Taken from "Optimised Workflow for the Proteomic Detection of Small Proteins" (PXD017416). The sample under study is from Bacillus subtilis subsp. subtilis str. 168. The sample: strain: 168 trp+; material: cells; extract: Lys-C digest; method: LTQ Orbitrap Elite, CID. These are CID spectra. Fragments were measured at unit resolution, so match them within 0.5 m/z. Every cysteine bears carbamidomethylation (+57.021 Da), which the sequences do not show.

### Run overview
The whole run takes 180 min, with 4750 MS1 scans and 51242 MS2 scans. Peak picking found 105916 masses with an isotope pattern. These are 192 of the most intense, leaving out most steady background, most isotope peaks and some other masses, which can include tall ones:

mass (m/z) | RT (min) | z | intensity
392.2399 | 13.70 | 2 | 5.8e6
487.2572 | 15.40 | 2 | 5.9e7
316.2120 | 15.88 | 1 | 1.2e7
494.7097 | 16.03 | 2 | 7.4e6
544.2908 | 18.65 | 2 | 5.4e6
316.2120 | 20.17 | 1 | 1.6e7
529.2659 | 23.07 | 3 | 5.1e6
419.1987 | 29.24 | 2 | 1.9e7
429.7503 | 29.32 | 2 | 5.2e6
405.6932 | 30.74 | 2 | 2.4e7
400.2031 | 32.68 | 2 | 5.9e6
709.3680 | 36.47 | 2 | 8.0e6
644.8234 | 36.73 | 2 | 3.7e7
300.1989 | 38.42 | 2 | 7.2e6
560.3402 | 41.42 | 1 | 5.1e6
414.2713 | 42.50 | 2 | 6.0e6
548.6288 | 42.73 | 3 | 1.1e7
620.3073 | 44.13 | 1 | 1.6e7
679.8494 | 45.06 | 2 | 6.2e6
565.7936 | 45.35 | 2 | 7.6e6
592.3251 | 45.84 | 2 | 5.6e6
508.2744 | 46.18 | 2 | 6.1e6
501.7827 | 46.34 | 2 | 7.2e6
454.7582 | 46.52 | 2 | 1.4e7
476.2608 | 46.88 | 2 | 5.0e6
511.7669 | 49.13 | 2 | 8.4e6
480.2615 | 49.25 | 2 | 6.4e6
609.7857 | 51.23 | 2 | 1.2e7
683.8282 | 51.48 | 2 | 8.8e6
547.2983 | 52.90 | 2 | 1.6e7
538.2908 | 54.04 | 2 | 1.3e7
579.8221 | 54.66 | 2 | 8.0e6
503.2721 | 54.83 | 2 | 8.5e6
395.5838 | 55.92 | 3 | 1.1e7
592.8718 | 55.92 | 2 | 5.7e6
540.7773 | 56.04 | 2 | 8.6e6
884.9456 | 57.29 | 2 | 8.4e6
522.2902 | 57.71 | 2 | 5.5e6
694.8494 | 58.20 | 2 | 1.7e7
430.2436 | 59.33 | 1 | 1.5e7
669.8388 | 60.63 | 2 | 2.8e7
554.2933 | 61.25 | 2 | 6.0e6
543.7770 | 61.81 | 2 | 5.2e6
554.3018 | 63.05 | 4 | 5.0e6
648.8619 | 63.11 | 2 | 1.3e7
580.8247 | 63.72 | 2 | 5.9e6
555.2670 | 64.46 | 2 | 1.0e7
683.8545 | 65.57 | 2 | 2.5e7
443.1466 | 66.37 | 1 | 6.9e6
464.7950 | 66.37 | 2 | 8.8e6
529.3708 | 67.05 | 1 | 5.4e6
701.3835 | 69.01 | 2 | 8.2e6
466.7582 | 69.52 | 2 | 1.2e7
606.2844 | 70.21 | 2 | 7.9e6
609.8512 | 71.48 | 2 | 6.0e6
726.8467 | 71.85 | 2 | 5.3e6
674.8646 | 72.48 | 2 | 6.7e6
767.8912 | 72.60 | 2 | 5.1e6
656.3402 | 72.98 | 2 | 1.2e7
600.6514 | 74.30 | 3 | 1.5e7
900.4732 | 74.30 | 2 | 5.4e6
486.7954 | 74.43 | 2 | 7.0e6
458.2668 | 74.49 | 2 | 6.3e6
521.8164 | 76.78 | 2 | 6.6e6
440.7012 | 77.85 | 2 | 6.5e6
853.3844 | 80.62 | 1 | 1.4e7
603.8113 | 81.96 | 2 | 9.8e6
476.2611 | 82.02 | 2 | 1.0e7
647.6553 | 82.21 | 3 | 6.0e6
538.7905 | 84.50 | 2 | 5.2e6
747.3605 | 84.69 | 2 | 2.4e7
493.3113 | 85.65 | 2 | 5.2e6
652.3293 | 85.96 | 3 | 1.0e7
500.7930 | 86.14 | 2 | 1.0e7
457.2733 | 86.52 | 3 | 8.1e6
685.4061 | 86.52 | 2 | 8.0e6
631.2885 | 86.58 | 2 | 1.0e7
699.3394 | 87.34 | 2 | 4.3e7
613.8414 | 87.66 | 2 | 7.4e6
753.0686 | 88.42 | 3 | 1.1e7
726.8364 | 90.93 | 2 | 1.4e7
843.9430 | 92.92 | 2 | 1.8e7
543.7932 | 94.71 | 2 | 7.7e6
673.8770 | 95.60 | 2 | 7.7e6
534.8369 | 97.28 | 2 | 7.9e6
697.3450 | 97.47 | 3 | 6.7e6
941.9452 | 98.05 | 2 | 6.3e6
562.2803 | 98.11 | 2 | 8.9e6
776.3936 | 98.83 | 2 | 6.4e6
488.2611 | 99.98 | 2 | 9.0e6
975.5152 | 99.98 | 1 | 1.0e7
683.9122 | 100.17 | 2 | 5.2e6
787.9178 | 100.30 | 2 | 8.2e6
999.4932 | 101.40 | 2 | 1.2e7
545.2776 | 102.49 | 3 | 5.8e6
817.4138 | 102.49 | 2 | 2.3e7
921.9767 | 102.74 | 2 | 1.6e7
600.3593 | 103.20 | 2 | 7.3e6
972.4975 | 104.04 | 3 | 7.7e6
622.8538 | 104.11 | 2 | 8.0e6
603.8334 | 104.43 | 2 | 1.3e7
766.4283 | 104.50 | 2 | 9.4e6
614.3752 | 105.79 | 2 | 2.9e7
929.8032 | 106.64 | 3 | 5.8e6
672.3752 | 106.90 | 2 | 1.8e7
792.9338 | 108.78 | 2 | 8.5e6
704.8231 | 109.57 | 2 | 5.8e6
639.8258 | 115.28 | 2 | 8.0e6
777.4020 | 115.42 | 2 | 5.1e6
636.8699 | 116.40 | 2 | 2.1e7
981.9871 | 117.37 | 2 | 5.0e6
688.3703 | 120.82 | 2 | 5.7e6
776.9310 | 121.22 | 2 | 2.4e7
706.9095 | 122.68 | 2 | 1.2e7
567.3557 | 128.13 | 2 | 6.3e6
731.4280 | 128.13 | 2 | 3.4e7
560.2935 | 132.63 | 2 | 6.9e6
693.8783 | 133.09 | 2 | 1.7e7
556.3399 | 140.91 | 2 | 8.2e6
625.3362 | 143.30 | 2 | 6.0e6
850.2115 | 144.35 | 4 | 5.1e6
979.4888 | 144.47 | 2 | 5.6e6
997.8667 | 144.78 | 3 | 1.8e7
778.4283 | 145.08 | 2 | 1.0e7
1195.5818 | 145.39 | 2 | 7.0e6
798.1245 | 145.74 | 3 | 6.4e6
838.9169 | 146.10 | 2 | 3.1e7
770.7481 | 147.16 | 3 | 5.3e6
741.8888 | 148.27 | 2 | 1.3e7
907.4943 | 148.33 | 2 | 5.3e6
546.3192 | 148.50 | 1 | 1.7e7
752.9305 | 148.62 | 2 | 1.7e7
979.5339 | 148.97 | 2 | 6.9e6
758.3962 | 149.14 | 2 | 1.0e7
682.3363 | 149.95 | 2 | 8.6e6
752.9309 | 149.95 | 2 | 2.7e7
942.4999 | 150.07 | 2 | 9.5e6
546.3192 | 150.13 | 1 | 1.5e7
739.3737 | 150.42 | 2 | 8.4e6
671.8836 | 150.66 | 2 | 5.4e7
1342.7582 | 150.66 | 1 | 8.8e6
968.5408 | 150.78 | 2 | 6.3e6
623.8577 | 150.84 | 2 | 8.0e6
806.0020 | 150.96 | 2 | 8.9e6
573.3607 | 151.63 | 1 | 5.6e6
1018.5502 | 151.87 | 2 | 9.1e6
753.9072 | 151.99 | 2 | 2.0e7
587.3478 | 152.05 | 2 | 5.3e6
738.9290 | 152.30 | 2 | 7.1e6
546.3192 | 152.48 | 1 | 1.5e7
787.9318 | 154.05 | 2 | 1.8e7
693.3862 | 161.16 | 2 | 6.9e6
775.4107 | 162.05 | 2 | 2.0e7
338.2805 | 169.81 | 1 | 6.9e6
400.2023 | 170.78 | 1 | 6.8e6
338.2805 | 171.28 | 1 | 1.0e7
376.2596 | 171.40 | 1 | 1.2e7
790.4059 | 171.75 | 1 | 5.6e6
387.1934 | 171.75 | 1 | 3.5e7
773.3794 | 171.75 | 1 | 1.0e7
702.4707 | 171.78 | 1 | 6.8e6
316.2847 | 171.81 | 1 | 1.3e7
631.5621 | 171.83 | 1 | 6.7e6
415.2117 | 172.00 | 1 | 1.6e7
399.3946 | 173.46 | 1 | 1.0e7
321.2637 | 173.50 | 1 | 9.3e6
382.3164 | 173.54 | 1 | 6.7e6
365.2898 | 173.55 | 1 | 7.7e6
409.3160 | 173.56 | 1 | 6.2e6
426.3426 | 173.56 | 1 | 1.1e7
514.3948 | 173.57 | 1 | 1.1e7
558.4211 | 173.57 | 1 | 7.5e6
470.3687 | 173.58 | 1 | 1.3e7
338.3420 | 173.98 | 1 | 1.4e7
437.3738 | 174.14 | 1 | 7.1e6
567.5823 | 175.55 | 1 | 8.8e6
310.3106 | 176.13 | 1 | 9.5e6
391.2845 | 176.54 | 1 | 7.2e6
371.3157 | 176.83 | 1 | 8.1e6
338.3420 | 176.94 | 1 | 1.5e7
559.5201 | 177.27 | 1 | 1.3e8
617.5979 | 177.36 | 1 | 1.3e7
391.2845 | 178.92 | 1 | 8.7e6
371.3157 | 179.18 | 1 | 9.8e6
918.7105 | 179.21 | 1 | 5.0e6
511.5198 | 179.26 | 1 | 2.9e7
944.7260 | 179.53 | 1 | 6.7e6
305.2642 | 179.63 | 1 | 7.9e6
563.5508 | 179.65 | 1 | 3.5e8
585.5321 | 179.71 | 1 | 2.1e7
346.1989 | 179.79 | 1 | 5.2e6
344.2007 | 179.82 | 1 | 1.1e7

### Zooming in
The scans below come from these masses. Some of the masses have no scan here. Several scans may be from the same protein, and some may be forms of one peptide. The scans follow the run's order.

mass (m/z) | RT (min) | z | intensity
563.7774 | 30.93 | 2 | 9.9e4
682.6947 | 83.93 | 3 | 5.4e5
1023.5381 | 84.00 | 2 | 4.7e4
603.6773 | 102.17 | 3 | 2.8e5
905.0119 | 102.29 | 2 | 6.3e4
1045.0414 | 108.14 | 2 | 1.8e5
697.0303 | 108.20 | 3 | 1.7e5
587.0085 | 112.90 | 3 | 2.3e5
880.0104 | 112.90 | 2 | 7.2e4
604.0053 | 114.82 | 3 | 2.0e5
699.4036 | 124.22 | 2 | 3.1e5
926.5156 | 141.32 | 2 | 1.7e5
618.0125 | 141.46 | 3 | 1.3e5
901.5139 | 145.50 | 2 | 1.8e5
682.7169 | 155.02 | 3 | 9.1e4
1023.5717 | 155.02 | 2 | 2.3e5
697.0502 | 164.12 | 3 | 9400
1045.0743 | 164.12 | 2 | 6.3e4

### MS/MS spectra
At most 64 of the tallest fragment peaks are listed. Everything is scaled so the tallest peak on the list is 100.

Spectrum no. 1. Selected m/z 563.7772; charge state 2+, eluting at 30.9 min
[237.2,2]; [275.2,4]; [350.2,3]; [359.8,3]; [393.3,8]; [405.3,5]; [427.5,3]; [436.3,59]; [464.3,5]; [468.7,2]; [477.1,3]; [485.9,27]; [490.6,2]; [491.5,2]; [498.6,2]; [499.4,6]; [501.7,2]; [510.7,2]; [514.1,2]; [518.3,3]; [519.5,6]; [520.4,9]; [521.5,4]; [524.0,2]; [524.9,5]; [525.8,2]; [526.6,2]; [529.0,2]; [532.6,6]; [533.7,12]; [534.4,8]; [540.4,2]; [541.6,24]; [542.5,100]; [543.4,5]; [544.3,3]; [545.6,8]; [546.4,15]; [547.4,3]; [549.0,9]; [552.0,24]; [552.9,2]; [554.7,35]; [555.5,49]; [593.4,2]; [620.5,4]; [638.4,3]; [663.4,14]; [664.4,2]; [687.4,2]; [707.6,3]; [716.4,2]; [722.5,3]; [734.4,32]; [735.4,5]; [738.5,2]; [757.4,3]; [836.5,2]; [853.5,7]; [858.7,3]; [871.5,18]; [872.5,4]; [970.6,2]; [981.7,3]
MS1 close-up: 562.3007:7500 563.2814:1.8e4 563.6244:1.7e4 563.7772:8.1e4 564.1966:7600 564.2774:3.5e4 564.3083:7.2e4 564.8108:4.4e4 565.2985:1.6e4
Sequence: (carb)-LVHAEENGSK (very likely)
Protein: Polyketide biosynthesis cytochrome P450 PksS (pksS, O31785)
Fragment annotation: 405.3 y4; 534.4 y5; 663.4 y6; 734.4 y7; 871.5 y8; 970.6 y9; 485.9 y9²⁺; 393.3 b3; 464.3 b4; 593.4 b5; 722.5 b6; 836.5 b7; 716.4 y7-H2O; 853.5 y8-H2O; 436.3 y8²⁺ or a4; 554.7 p-H2O²⁺; 664.4 y6+i; 735.4 y7+i; 872.5 y8+i

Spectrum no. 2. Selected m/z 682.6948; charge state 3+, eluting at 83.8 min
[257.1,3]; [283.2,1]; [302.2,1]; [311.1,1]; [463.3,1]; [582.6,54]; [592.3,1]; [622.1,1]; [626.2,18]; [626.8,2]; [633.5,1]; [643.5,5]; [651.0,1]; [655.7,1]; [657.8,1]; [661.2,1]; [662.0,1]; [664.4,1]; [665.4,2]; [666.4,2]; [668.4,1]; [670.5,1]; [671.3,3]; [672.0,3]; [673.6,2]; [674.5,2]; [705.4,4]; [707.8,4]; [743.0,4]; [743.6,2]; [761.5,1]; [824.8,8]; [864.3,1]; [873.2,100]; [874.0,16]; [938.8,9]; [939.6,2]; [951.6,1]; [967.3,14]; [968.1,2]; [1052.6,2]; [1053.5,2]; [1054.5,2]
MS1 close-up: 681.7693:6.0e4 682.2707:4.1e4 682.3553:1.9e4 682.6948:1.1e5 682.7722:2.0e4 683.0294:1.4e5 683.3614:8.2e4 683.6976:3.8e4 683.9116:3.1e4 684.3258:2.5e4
Sequence: IGMPYAQPDRIVIETTNK (near certain)
Protein: Sublancin immunity protein SunI (sunI, O31989)
Fragment annotation: 705.4 y6; 643.5 y11²⁺; 707.8 y12²⁺; 743.0 y13²⁺; 824.8 y14²⁺; 873.2 y15²⁺; 582.6 y15³⁺; 938.8 y16²⁺; 626.2 y16³⁺; 967.3 y17²⁺; 671.3 b12²⁺

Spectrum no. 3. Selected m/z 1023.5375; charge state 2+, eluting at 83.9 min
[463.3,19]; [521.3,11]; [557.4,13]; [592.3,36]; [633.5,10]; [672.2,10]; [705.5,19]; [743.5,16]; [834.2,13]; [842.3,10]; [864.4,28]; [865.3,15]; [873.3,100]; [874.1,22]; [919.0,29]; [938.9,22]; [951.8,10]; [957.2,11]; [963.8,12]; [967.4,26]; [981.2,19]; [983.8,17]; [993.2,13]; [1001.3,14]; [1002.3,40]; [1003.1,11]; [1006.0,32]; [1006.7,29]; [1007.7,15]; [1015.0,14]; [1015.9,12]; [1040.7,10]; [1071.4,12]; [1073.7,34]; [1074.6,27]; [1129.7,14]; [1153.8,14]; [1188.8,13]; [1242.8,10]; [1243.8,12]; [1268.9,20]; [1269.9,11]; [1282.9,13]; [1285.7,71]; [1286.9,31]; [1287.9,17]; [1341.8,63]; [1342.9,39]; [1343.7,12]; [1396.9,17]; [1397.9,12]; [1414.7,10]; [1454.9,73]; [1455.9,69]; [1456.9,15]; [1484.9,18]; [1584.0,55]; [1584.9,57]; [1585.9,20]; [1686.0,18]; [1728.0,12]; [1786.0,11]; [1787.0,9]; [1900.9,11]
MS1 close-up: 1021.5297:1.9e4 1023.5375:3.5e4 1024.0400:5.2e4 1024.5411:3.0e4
Sequence: IGMPYAQPDRIVIETTNK (near certain)
Protein: Sublancin immunity protein SunI (sunI, O31989)
Fragment annotation: 463.3 y4; 592.3 y5; 705.5 y6; 1073.7 y9; 1188.8 y10; 1285.7 y11; 1484.9 y13; 873.3 y15²⁺; 633.5 b6; 1129.7 b10; 1242.8 b11; 1341.8 b12; 1454.9 b13; 1584.0 b14; 1786.0 b16; 743.5 b7-H2O; 1074.6 y9+i; 1286.9 y11+i; 1342.9 b12+i; 1455.9 b13+i; 1584.9 b14+i; 1787.0 b16+i

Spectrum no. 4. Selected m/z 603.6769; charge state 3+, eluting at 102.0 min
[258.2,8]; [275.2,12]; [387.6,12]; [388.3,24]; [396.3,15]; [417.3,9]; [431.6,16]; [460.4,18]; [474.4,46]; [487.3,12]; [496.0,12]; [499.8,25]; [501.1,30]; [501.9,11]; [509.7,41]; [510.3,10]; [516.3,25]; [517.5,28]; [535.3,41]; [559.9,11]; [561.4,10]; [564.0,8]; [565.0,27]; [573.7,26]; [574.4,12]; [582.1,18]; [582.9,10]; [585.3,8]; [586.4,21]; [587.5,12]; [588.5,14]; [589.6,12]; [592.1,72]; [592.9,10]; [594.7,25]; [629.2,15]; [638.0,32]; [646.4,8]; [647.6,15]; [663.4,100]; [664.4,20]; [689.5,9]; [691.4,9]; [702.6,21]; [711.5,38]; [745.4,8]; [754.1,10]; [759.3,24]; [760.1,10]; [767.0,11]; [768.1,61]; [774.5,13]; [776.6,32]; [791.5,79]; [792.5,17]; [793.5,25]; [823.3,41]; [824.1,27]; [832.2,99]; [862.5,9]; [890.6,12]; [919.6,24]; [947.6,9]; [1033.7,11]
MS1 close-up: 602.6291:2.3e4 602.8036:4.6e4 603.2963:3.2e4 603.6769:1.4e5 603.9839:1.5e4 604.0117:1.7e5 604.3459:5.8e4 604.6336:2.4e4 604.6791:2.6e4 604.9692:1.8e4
Sequence: RFLVFLNGAQQFIQK (near certain)
Protein: Sublancin immunity protein SunI (sunI, O31989)
Fragment annotation: 275.2 y2; 388.3 y3; 535.3 y4; 791.5 y6; 396.3 y6²⁺; 862.5 y7; 919.6 y8; 460.4 y8²⁺; 1033.7 y9; 517.5 y9²⁺; 647.6 y11²⁺; 417.3 b3; 516.3 b4; 776.6 b6; 890.6 b7; 947.6 b8; 474.4 b8²⁺; 509.7 b9²⁺; 638.0 b11²⁺; 711.5 b12²⁺; 768.1 b13²⁺; 832.2 b14²⁺; 258.2 y2-NH3; 573.7 y10²⁺ or b10²⁺; 663.4 y5 or b5; 792.5 y6+i

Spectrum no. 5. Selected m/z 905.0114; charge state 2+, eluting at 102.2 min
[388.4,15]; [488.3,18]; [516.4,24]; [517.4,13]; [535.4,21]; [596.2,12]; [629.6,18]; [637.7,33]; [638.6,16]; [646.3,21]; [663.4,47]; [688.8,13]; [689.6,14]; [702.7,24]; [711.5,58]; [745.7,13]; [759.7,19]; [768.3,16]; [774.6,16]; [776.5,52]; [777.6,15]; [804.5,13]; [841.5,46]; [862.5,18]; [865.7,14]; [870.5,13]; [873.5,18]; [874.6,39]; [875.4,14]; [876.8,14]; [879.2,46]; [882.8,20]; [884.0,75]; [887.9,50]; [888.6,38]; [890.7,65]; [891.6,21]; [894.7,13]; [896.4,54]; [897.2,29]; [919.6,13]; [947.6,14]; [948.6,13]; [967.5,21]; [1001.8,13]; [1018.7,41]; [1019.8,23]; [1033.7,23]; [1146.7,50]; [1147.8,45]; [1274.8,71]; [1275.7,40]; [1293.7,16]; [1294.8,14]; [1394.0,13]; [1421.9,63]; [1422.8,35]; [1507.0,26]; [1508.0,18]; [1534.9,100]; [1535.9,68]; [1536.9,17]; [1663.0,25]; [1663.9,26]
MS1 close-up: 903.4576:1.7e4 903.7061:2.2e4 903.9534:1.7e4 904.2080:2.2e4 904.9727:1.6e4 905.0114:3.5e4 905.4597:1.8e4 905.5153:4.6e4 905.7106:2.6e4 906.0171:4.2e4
The same neutral mass as scan 4, at another charge and at about the same time. Shared peaks include scan 4's b8, b12²⁺, b13²⁺, y3, y4, y7, y8 and y9.
Sequence: RFLVFLNGAQQFIQK (near certain)
Protein: Sublancin immunity protein SunI (sunI, O31989)
Fragment annotation: 388.4 y3; 535.4 y4; 862.5 y7; 919.6 y8; 1033.7 y9; 1146.7 y10; 1293.7 y11; 516.4 b4; 776.5 b6; 890.7 b7; 947.6 b8; 1018.7 b9; 1274.8 b11; 1421.9 b12; 711.5 b12²⁺; 1534.9 b13; 768.3 b13²⁺; 1663.0 b14; 759.7 b6-NH3; 873.5 b7-NH3; 488.3 a4; 646.3 b5-NH3 or y5-NH3; 663.4 y5 or b5; 896.4 p-H2O²⁺; 777.6 b6+i; 891.6 b7+i; 1019.8 b9+i; 1147.8 y10+i; 1275.7 b11+i; 1294.8 y11+i; 1422.8 b12+i; 1535.9 b13+i; 1663.9 b14+i

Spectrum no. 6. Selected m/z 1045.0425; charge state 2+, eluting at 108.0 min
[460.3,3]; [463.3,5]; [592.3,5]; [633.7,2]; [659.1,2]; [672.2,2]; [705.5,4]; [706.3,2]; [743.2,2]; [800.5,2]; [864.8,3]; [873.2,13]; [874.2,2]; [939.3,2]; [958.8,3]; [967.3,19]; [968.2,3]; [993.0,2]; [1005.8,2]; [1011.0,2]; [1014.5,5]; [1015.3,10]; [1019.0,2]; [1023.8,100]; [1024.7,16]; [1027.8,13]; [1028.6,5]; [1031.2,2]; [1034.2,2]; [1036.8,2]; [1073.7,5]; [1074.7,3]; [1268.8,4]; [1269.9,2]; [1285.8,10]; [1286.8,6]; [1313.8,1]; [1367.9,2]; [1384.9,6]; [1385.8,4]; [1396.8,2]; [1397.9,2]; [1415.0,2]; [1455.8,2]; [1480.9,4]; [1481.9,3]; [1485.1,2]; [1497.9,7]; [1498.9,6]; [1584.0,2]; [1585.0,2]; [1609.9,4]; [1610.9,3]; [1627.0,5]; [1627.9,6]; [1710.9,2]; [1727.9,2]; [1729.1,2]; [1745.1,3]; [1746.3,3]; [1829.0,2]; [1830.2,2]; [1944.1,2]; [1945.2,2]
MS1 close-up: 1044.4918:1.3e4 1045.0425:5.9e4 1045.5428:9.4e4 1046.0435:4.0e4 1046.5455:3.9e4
Compared with scan 2, the neutral mass is about 43.01 Da heavier. Shared peaks include that scan's y6, y13²⁺, y15²⁺ and y17²⁺.
Sequence: (carb)-IGMPYAQPDRIVIETTNK (very likely)
Protein: Sublancin immunity protein SunI (sunI, O31989)
Fragment annotation: 463.3 y4; 592.3 y5; 705.5 y6; 1073.7 y9; 743.2 y13²⁺; 1745.1 y15; 873.2 y15²⁺; 967.3 y17²⁺; 1384.9 b12; 1497.9 b13; 1627.0 b14; 1829.0 b16; 1367.9 b12-NH3; 1480.9 b13-NH3; 1609.9 b14-NH3; 1285.8 y11 or b11; 1074.7 y9+i; 1385.8 b12+i; 1481.9 b13-NH3+i; 1498.9 b13+i; 1610.9 b14-NH3+i; 1627.9 b14+i; 1830.2 b16+i

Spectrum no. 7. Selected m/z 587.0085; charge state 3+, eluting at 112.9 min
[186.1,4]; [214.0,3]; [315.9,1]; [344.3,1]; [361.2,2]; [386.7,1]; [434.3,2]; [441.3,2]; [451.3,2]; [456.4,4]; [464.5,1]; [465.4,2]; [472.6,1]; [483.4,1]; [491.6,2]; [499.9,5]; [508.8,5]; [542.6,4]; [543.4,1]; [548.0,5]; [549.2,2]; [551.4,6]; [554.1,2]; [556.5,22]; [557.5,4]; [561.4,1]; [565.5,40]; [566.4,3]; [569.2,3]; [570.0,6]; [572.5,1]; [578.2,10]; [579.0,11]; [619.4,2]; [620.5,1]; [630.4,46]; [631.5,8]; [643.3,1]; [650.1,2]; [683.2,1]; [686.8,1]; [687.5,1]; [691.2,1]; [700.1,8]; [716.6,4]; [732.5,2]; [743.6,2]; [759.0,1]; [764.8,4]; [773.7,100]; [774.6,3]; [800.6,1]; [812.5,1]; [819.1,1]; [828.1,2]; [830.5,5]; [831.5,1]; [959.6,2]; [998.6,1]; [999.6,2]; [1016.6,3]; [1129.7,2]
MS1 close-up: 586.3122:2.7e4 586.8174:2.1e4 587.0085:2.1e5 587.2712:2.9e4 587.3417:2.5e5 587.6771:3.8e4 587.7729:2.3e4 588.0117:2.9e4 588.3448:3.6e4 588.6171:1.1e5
Sequence: NVFLRGLESLPVSLSK (near certain)
Protein: Polyketide biosynthesis cytochrome P450 PksS (pksS, O31785)
Fragment annotation: 830.5 y8; 700.1 y13²⁺; 773.7 y14²⁺; 1016.6 b9; 508.8 b9²⁺; 499.9 b9-H2O²⁺; 186.1 a2; 556.5 b10-H2O²⁺ or y11-H2O²⁺; 565.5 y11²⁺ or b10²⁺; 630.4 y6 or b5; 831.5 y8+i

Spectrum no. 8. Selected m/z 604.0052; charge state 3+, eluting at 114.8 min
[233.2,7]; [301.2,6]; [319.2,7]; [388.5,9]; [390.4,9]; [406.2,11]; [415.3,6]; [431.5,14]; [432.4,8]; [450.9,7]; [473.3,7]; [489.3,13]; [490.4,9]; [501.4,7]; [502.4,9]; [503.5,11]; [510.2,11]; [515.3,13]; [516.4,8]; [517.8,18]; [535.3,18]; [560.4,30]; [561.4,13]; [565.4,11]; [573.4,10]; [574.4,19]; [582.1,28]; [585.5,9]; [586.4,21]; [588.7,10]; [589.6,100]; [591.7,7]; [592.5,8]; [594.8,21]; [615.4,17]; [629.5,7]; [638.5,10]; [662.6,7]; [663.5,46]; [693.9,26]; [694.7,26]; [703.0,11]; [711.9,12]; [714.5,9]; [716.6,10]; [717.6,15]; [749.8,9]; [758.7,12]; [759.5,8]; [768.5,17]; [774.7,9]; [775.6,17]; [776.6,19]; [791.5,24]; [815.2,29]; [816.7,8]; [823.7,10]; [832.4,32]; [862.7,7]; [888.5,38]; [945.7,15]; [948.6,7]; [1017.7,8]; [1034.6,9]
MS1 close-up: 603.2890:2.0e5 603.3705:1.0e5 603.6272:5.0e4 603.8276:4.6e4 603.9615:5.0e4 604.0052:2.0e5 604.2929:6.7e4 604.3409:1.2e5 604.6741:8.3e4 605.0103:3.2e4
Against scan 4, the neutral mass is about 0.98 Da heavier. The peaks in common include scan 4's b12²⁺, b13²⁺, b14²⁺, y3, y4, y6, y7 and y9²⁺.
Sequence: RFLVFLN(deam)GAQQFIQK (very likely)
Protein: Sublancin immunity protein SunI (sunI, O31989)
Fragment annotation: 388.5 y3; 535.3 y4; 791.5 y6; 862.7 y7; 1034.6 y9; 517.8 y9²⁺; 776.6 b6; 948.6 b8; 638.5 b11²⁺; 711.9 b12²⁺; 768.5 b13²⁺; 832.4 b14²⁺; 501.4 b9-H2O²⁺; 629.5 b11-H2O²⁺; 703.0 b12-H2O²⁺; 823.7 b14-H2O²⁺; 574.4 y10²⁺ or b10²⁺; 663.5 b5 or y5

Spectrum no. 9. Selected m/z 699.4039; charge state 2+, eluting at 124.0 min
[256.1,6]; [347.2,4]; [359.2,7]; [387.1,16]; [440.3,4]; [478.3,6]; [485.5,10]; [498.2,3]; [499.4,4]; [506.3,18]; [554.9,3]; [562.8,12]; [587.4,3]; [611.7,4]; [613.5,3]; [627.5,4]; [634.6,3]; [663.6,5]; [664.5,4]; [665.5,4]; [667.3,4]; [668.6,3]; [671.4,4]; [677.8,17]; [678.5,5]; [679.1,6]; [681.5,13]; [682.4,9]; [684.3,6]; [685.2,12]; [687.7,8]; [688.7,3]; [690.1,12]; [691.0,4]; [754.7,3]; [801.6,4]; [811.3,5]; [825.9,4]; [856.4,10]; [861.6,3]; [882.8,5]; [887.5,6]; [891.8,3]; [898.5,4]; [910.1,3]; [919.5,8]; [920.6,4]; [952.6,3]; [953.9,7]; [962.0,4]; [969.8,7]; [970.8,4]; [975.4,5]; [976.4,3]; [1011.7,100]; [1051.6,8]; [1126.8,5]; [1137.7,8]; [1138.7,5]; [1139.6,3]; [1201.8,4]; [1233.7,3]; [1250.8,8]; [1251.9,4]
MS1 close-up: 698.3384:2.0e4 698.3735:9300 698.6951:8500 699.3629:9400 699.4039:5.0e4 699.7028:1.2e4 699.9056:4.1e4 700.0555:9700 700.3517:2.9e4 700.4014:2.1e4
Sequence: (carb)-TEIPINQIVSIK (very likely)
Protein: Sublancin immunity protein SunI (sunI, O31989)
Fragment annotation: 347.2 y3; 801.6 y7; 1011.7 y9; 506.3 y9²⁺; 562.8 y10²⁺; 387.1 b3; 952.6 b8; 1051.6 b9; 256.1 b2-H2O; 1233.7 b11-H2O; 359.2 a3

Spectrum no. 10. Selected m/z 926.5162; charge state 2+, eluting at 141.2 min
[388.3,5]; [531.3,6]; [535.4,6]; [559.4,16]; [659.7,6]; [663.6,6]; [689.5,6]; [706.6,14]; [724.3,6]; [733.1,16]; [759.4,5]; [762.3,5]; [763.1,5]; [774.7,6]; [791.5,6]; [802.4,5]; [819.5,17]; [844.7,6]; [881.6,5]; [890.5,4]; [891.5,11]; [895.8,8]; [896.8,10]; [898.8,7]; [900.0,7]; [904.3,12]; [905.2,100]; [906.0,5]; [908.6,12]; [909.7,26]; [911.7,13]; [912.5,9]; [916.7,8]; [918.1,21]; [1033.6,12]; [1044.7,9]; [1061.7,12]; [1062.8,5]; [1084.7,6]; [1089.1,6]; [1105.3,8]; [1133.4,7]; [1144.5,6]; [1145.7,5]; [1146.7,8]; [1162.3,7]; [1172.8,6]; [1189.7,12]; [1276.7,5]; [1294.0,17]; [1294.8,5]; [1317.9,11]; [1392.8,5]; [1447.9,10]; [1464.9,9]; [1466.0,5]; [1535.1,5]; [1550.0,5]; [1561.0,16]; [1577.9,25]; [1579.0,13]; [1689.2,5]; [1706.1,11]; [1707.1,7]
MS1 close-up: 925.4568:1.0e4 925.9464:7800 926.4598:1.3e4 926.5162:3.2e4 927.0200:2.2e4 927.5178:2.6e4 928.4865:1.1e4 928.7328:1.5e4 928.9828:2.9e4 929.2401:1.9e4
Against scan 4, the neutral mass is about 43.01 Da heavier. Recurring here: scan 4's y3, y4 and y9. Shifted by that mass, divided by the ion's charge: that scan's b4 to 559.4, b6 to 819.5, b12²⁺ to 733.1.
Sequence: (carb)-RFLVFLNGAQQFIQK (very likely)
Protein: Sublancin immunity protein SunI (sunI, O31989)
Fragment annotation: 388.3 y3; 535.4 y4; 663.6 y5; 1033.6 y9; 1146.7 y10; 1294.0 y11; 1392.8 y12; 559.4 b4; 706.6 b5; 819.5 b6; 1061.7 b9; 1189.7 b10; 1317.9 b11; 1464.9 b12; 733.1 b12²⁺; 1577.9 b13; 1706.1 b14; 1276.7 y11-NH3; 689.5 b5-NH3; 802.4 b6-NH3; 916.7 b7-NH3; 1044.7 b9-NH3; 1172.8 b10-NH3; 1447.9 b12-NH3; 1561.0 b13-NH3; 1550.0 a13; 1062.8 b9+i; 1294.8 y11+i; 1466.0 b12+i; 1579.0 b13+i; 1707.1 b14+i

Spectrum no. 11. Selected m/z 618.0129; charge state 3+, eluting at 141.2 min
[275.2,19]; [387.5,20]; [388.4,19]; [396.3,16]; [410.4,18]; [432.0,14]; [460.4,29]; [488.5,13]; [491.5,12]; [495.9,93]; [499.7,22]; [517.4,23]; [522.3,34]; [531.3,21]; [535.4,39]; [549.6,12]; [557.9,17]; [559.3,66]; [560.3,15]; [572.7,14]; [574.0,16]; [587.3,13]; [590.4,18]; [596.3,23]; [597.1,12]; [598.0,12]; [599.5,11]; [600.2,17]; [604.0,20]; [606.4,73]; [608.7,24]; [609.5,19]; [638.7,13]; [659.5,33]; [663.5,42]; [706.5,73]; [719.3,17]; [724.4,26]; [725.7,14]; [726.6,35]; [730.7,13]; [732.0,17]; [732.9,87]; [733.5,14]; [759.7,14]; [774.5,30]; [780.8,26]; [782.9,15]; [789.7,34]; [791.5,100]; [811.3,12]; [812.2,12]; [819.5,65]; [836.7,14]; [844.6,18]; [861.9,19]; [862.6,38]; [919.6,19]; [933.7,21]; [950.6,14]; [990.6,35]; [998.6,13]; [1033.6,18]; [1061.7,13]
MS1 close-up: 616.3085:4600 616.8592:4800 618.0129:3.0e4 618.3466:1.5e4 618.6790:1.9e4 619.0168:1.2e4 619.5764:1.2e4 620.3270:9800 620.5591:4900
The same neutral mass as scan 10, in a different charge state and at about the same time. The peaks in common include that scan's b5, b6, b9, b12²⁺, y3, y4, y5 and y9.
Sequence: (carb)-RFLVFLNGAQQFIQK (likely)
Protein: Sublancin immunity protein SunI (sunI, O31989), if the peptide is right
Fragment annotation: 275.2 y2; 388.4 y3; 535.4 y4; 663.5 y5; 791.5 y6; 396.3 y6²⁺; 862.6 y7; 432.0 y7²⁺; 919.6 y8; 1033.6 y9; 574.0 y10²⁺; 559.3 b4; 706.5 b5; 819.5 b6; 410.4 b6²⁺; 990.6 b8; 495.9 b8²⁺; 1061.7 b9; 531.3 b9²⁺; 659.5 b11²⁺; 732.9 b12²⁺; 789.7 b13²⁺; 774.5 y6-NH3; 522.3 b9-H2O²⁺; 460.4 b3 or y8²⁺; 517.4 y9²⁺ or y4-H2O; 560.3 b4+i

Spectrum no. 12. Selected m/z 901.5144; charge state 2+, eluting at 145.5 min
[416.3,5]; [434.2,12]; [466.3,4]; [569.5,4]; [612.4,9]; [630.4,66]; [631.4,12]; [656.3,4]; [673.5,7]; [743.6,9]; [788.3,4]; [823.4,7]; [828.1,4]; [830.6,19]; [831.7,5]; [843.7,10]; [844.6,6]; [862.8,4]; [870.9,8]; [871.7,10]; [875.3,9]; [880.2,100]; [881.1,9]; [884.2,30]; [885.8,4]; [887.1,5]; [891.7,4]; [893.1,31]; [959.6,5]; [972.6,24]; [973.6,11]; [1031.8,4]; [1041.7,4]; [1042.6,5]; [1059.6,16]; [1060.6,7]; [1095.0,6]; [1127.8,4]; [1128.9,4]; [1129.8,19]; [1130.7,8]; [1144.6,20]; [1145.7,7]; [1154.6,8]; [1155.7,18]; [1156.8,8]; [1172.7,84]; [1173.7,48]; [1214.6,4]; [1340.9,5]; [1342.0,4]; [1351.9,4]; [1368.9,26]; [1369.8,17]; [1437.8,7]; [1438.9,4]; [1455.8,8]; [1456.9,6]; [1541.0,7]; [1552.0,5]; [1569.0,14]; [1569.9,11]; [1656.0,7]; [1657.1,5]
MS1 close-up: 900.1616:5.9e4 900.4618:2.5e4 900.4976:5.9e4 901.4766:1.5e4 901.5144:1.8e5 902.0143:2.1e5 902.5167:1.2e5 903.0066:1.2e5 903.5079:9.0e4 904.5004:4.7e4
Sequence: (carb)-NVFLRGLESLPVSLSK (likely)
Protein: Polyketide biosynthesis cytochrome P450 PksS (pksS, O31785), if the peptide is right
Fragment annotation: 434.2 y4; 630.4 y6; 743.6 y7; 830.6 y8; 959.6 y9; 1129.8 y11; 673.5 b5; 843.7 b7; 972.6 b8; 1059.6 b9; 1172.7 b10; 1368.9 b12; 1455.8 b13; 1569.0 b14; 1656.0 b15; 416.3 y4-H2O; 656.3 b5-NH3; 1041.7 b9-H2O; 1042.6 b9-NH3; 1155.7 b10-NH3; 1351.9 b12-NH3; 1437.8 b13-H2O; 1552.0 b14-NH3; 1340.9 a12; 1541.0 a14; 631.4 y6+i; 831.7 y8+i; 844.6 b7+i; 973.6 b8+i; 1060.6 b9+i; 1130.7 y11+i; 1156.8 b10-NH3+i; 1173.7 b10+i; 1369.8 b12+i; 1456.9 b13+i; 1569.9 b14+i; 1657.1 b15+i

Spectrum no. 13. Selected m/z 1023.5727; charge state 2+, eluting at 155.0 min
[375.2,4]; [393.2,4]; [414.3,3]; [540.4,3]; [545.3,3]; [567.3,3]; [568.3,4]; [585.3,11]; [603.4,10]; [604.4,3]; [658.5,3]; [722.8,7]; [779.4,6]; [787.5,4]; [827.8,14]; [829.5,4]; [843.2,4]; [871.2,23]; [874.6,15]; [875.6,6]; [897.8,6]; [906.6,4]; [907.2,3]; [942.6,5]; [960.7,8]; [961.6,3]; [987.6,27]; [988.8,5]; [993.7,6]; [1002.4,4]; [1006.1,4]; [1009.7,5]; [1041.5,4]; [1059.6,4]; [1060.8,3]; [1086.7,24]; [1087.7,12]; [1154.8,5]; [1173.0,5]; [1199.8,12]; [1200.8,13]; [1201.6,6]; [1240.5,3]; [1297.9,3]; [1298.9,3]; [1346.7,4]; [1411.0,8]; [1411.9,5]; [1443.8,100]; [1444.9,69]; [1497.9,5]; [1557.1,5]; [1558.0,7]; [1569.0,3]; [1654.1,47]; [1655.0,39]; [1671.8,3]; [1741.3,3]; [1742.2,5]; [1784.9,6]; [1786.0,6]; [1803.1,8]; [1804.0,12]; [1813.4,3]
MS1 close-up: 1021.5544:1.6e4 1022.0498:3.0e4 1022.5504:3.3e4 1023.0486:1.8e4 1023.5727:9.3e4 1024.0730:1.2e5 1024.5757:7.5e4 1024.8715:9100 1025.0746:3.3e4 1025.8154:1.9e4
Sequence: SFASPLPFIVISELMGIPK (near certain)
Protein: Polyketide biosynthesis cytochrome P450 PksS (pksS, O31785)
Fragment annotation: 414.3 y4; 545.3 y5; 658.5 y6; 787.5 y7; 874.6 y8; 987.6 y9; 1086.7 y10; 1199.8 y11; 1443.8 y13; 1557.1 y14; 1654.1 y15; 827.8 y15²⁺; 871.2 y16²⁺; 906.6 y17²⁺; 393.2 b4; 603.4 b6; 960.7 b9; 1059.6 b10; 1803.1 b17; 375.2 b4-H2O; 585.3 b6-H2O; 829.5 b8-H2O; 942.6 b9-H2O; 1154.8 b11-H2O; 604.4 b6+i; 875.6 y8+i; 961.6 b9+i; 988.8 y9+i; 1087.7 y10+i; 1444.9 y13+i; 1655.0 y15+i

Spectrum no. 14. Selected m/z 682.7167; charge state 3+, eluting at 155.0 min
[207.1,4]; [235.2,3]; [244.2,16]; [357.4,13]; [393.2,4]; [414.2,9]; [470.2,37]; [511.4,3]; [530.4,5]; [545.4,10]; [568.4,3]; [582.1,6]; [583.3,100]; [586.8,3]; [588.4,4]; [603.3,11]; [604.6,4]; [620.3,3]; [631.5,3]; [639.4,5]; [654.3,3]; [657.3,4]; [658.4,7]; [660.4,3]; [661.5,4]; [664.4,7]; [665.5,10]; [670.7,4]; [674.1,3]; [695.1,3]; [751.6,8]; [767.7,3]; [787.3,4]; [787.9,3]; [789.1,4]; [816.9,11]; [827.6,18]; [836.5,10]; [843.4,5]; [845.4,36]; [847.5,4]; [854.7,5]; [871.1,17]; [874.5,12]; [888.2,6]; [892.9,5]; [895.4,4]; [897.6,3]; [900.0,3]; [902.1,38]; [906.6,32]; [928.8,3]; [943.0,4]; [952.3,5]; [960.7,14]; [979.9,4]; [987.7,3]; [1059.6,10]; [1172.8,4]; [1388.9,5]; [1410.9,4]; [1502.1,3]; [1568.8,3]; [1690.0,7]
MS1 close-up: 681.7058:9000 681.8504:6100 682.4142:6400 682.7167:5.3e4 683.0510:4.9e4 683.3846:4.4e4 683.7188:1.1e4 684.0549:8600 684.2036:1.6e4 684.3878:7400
The same neutral mass as scan 13, at another charge and at about the same time. Shared peaks include scan 13's y4, y5, y6, y8, y9, y15²⁺, y16²⁺ and y17²⁺.
Sequence: SFASPLPFIVISELMGIPK (near certain)
Protein: Polyketide biosynthesis cytochrome P450 PksS (pksS, O31785)
Fragment annotation: 244.2 y2; 357.4 y3; 414.2 y4; 545.4 y5; 658.4 y6; 874.5 y8; 987.7 y9; 674.1 y12²⁺; 827.6 y15²⁺; 871.1 y16²⁺; 906.6 y17²⁺; 235.2 b2; 393.2 b4; 603.3 b6; 847.5 b8; 960.7 b9; 1059.6 b10; 530.4 b10²⁺; 1172.8 b11; 586.8 b11²⁺; 1388.9 b13; 695.1 b13²⁺; 751.6 b14²⁺; 816.9 b15²⁺; 1690.0 b16; 845.4 b16²⁺; 902.1 b17²⁺; 897.6 y17-H2O²⁺; 836.5 b16-H2O²⁺; 207.1 a2

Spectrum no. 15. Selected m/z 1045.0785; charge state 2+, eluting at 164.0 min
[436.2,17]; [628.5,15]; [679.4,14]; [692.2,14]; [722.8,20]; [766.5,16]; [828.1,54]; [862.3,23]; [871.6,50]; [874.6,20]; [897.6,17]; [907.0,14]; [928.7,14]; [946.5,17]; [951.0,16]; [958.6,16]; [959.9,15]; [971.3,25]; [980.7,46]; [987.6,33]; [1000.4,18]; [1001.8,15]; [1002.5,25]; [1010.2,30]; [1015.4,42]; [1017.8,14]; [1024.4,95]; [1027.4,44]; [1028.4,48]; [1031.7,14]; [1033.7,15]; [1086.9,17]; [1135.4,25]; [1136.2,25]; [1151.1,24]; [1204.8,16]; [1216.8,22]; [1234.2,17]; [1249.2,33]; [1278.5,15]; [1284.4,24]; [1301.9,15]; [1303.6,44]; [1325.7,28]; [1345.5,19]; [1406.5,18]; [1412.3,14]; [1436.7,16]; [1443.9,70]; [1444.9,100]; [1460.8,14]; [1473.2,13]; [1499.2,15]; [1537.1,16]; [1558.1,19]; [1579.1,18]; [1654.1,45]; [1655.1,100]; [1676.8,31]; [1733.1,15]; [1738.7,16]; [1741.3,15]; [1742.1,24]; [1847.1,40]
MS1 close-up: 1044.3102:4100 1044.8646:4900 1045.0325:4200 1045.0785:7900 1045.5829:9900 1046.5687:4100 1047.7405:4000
Sequence: MAVVRATSADVDLMARLLR as its M+1 isotope (long shot) / (carb)-SFASPLPFIVISELMGIPK (long shot)
The fragments do not clearly separate these candidates.
Fragment annotation for the first candidate: 987.6 y8; 1002.5 b10; 1216.8 b12; 628.5 y5 or b6; 766.5 y14²⁺ or b15²⁺; 1460.8 y13 or b14

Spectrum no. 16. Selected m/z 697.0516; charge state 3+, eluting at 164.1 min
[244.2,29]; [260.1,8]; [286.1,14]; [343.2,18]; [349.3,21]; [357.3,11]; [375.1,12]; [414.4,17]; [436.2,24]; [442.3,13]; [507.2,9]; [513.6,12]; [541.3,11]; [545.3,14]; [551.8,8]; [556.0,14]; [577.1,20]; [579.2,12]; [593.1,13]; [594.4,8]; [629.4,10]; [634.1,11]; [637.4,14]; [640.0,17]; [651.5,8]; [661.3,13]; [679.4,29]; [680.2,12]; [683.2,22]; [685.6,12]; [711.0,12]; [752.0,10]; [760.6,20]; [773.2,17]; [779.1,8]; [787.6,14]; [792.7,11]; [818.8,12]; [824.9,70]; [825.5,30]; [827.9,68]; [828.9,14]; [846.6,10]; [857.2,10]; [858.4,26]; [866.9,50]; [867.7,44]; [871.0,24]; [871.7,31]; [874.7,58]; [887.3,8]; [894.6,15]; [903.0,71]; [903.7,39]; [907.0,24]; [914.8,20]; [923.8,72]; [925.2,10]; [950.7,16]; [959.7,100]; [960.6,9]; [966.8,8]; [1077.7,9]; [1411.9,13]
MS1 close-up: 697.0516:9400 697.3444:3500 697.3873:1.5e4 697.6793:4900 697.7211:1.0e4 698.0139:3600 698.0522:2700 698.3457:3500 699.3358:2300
Compared with scan 13, the neutral mass is about 43.00 Da heavier. Shared peaks include scan 13's y4, y5, y7, y8, y15²⁺ and y16²⁺. Moved by the same mass: scan 13's b4 to 436.2.
Sequence: (carb)-SFASPLPFIVISELMGIPK (very likely)
Protein: Polyketide biosynthesis cytochrome P450 PksS (pksS, O31785)
Fragment annotation: 244.2 y2; 357.3 y3; 414.4 y4; 545.3 y5; 787.6 y7; 874.7 y8; 779.1 y14²⁺; 827.9 y15²⁺; 871.0 y16²⁺; 349.3 b3; 436.2 b4; 551.8 b10²⁺; 773.2 b14²⁺; 866.9 b16²⁺; 923.8 b17²⁺; 260.1 b2-H2O; 914.8 b17-H2O²⁺

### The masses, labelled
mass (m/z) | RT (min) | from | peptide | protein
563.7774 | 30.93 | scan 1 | (carb)-LVHAEENGSK | pksS
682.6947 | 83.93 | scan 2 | IGMPYAQPDRIVIETTNK | sunI
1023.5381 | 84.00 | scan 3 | IGMPYAQPDRIVIETTNK | sunI
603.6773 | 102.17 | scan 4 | RFLVFLNGAQQFIQK | sunI
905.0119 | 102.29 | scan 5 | RFLVFLNGAQQFIQK | sunI
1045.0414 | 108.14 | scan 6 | (carb)-IGMPYAQPDRIVIETTNK | sunI
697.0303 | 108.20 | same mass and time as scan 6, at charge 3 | (carb)-IGMPYAQPDRIVIETTNK | sunI
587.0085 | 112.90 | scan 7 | NVFLRGLESLPVSLSK | pksS
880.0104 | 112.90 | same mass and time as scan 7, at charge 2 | NVFLRGLESLPVSLSK | pksS
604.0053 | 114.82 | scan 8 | RFLVFLN(deam)GAQQFIQK | sunI
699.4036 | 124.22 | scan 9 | (carb)-TEIPINQIVSIK | sunI
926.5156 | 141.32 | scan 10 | (carb)-RFLVFLNGAQQFIQK | sunI
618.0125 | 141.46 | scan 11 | (carb)-RFLVFLNGAQQFIQK (uncertain) | sunI, if the peptide is right
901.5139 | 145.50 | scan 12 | (carb)-NVFLRGLESLPVSLSK (uncertain) | pksS, if the peptide is right
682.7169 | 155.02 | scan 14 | SFASPLPFIVISELMGIPK | pksS
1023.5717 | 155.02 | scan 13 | SFASPLPFIVISELMGIPK | pksS
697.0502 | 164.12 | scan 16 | (carb)-SFASPLPFIVISELMGIPK | pksS
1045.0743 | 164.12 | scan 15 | MAVVRATSADVDLMARLLR as its M+1 isotope (only a guess) | -

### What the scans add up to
- Scans 1, 7, 13, 14 and 16: 3 peptides of Polyketide biosynthesis cytochrome P450 PksS (pksS, O31785). These scans cover residues 144-162, 216-225 and 390-405 of its 405 residues. Scan 12 may belong here too.
- Scans 2, 3, 4, 5, 6, 8, 9 and 10: 3 peptides of Sublancin immunity protein SunI (sunI, O31989). These scans cover residues 41-52 and 67-99 of its 105 residues. Scan 11 may belong here too.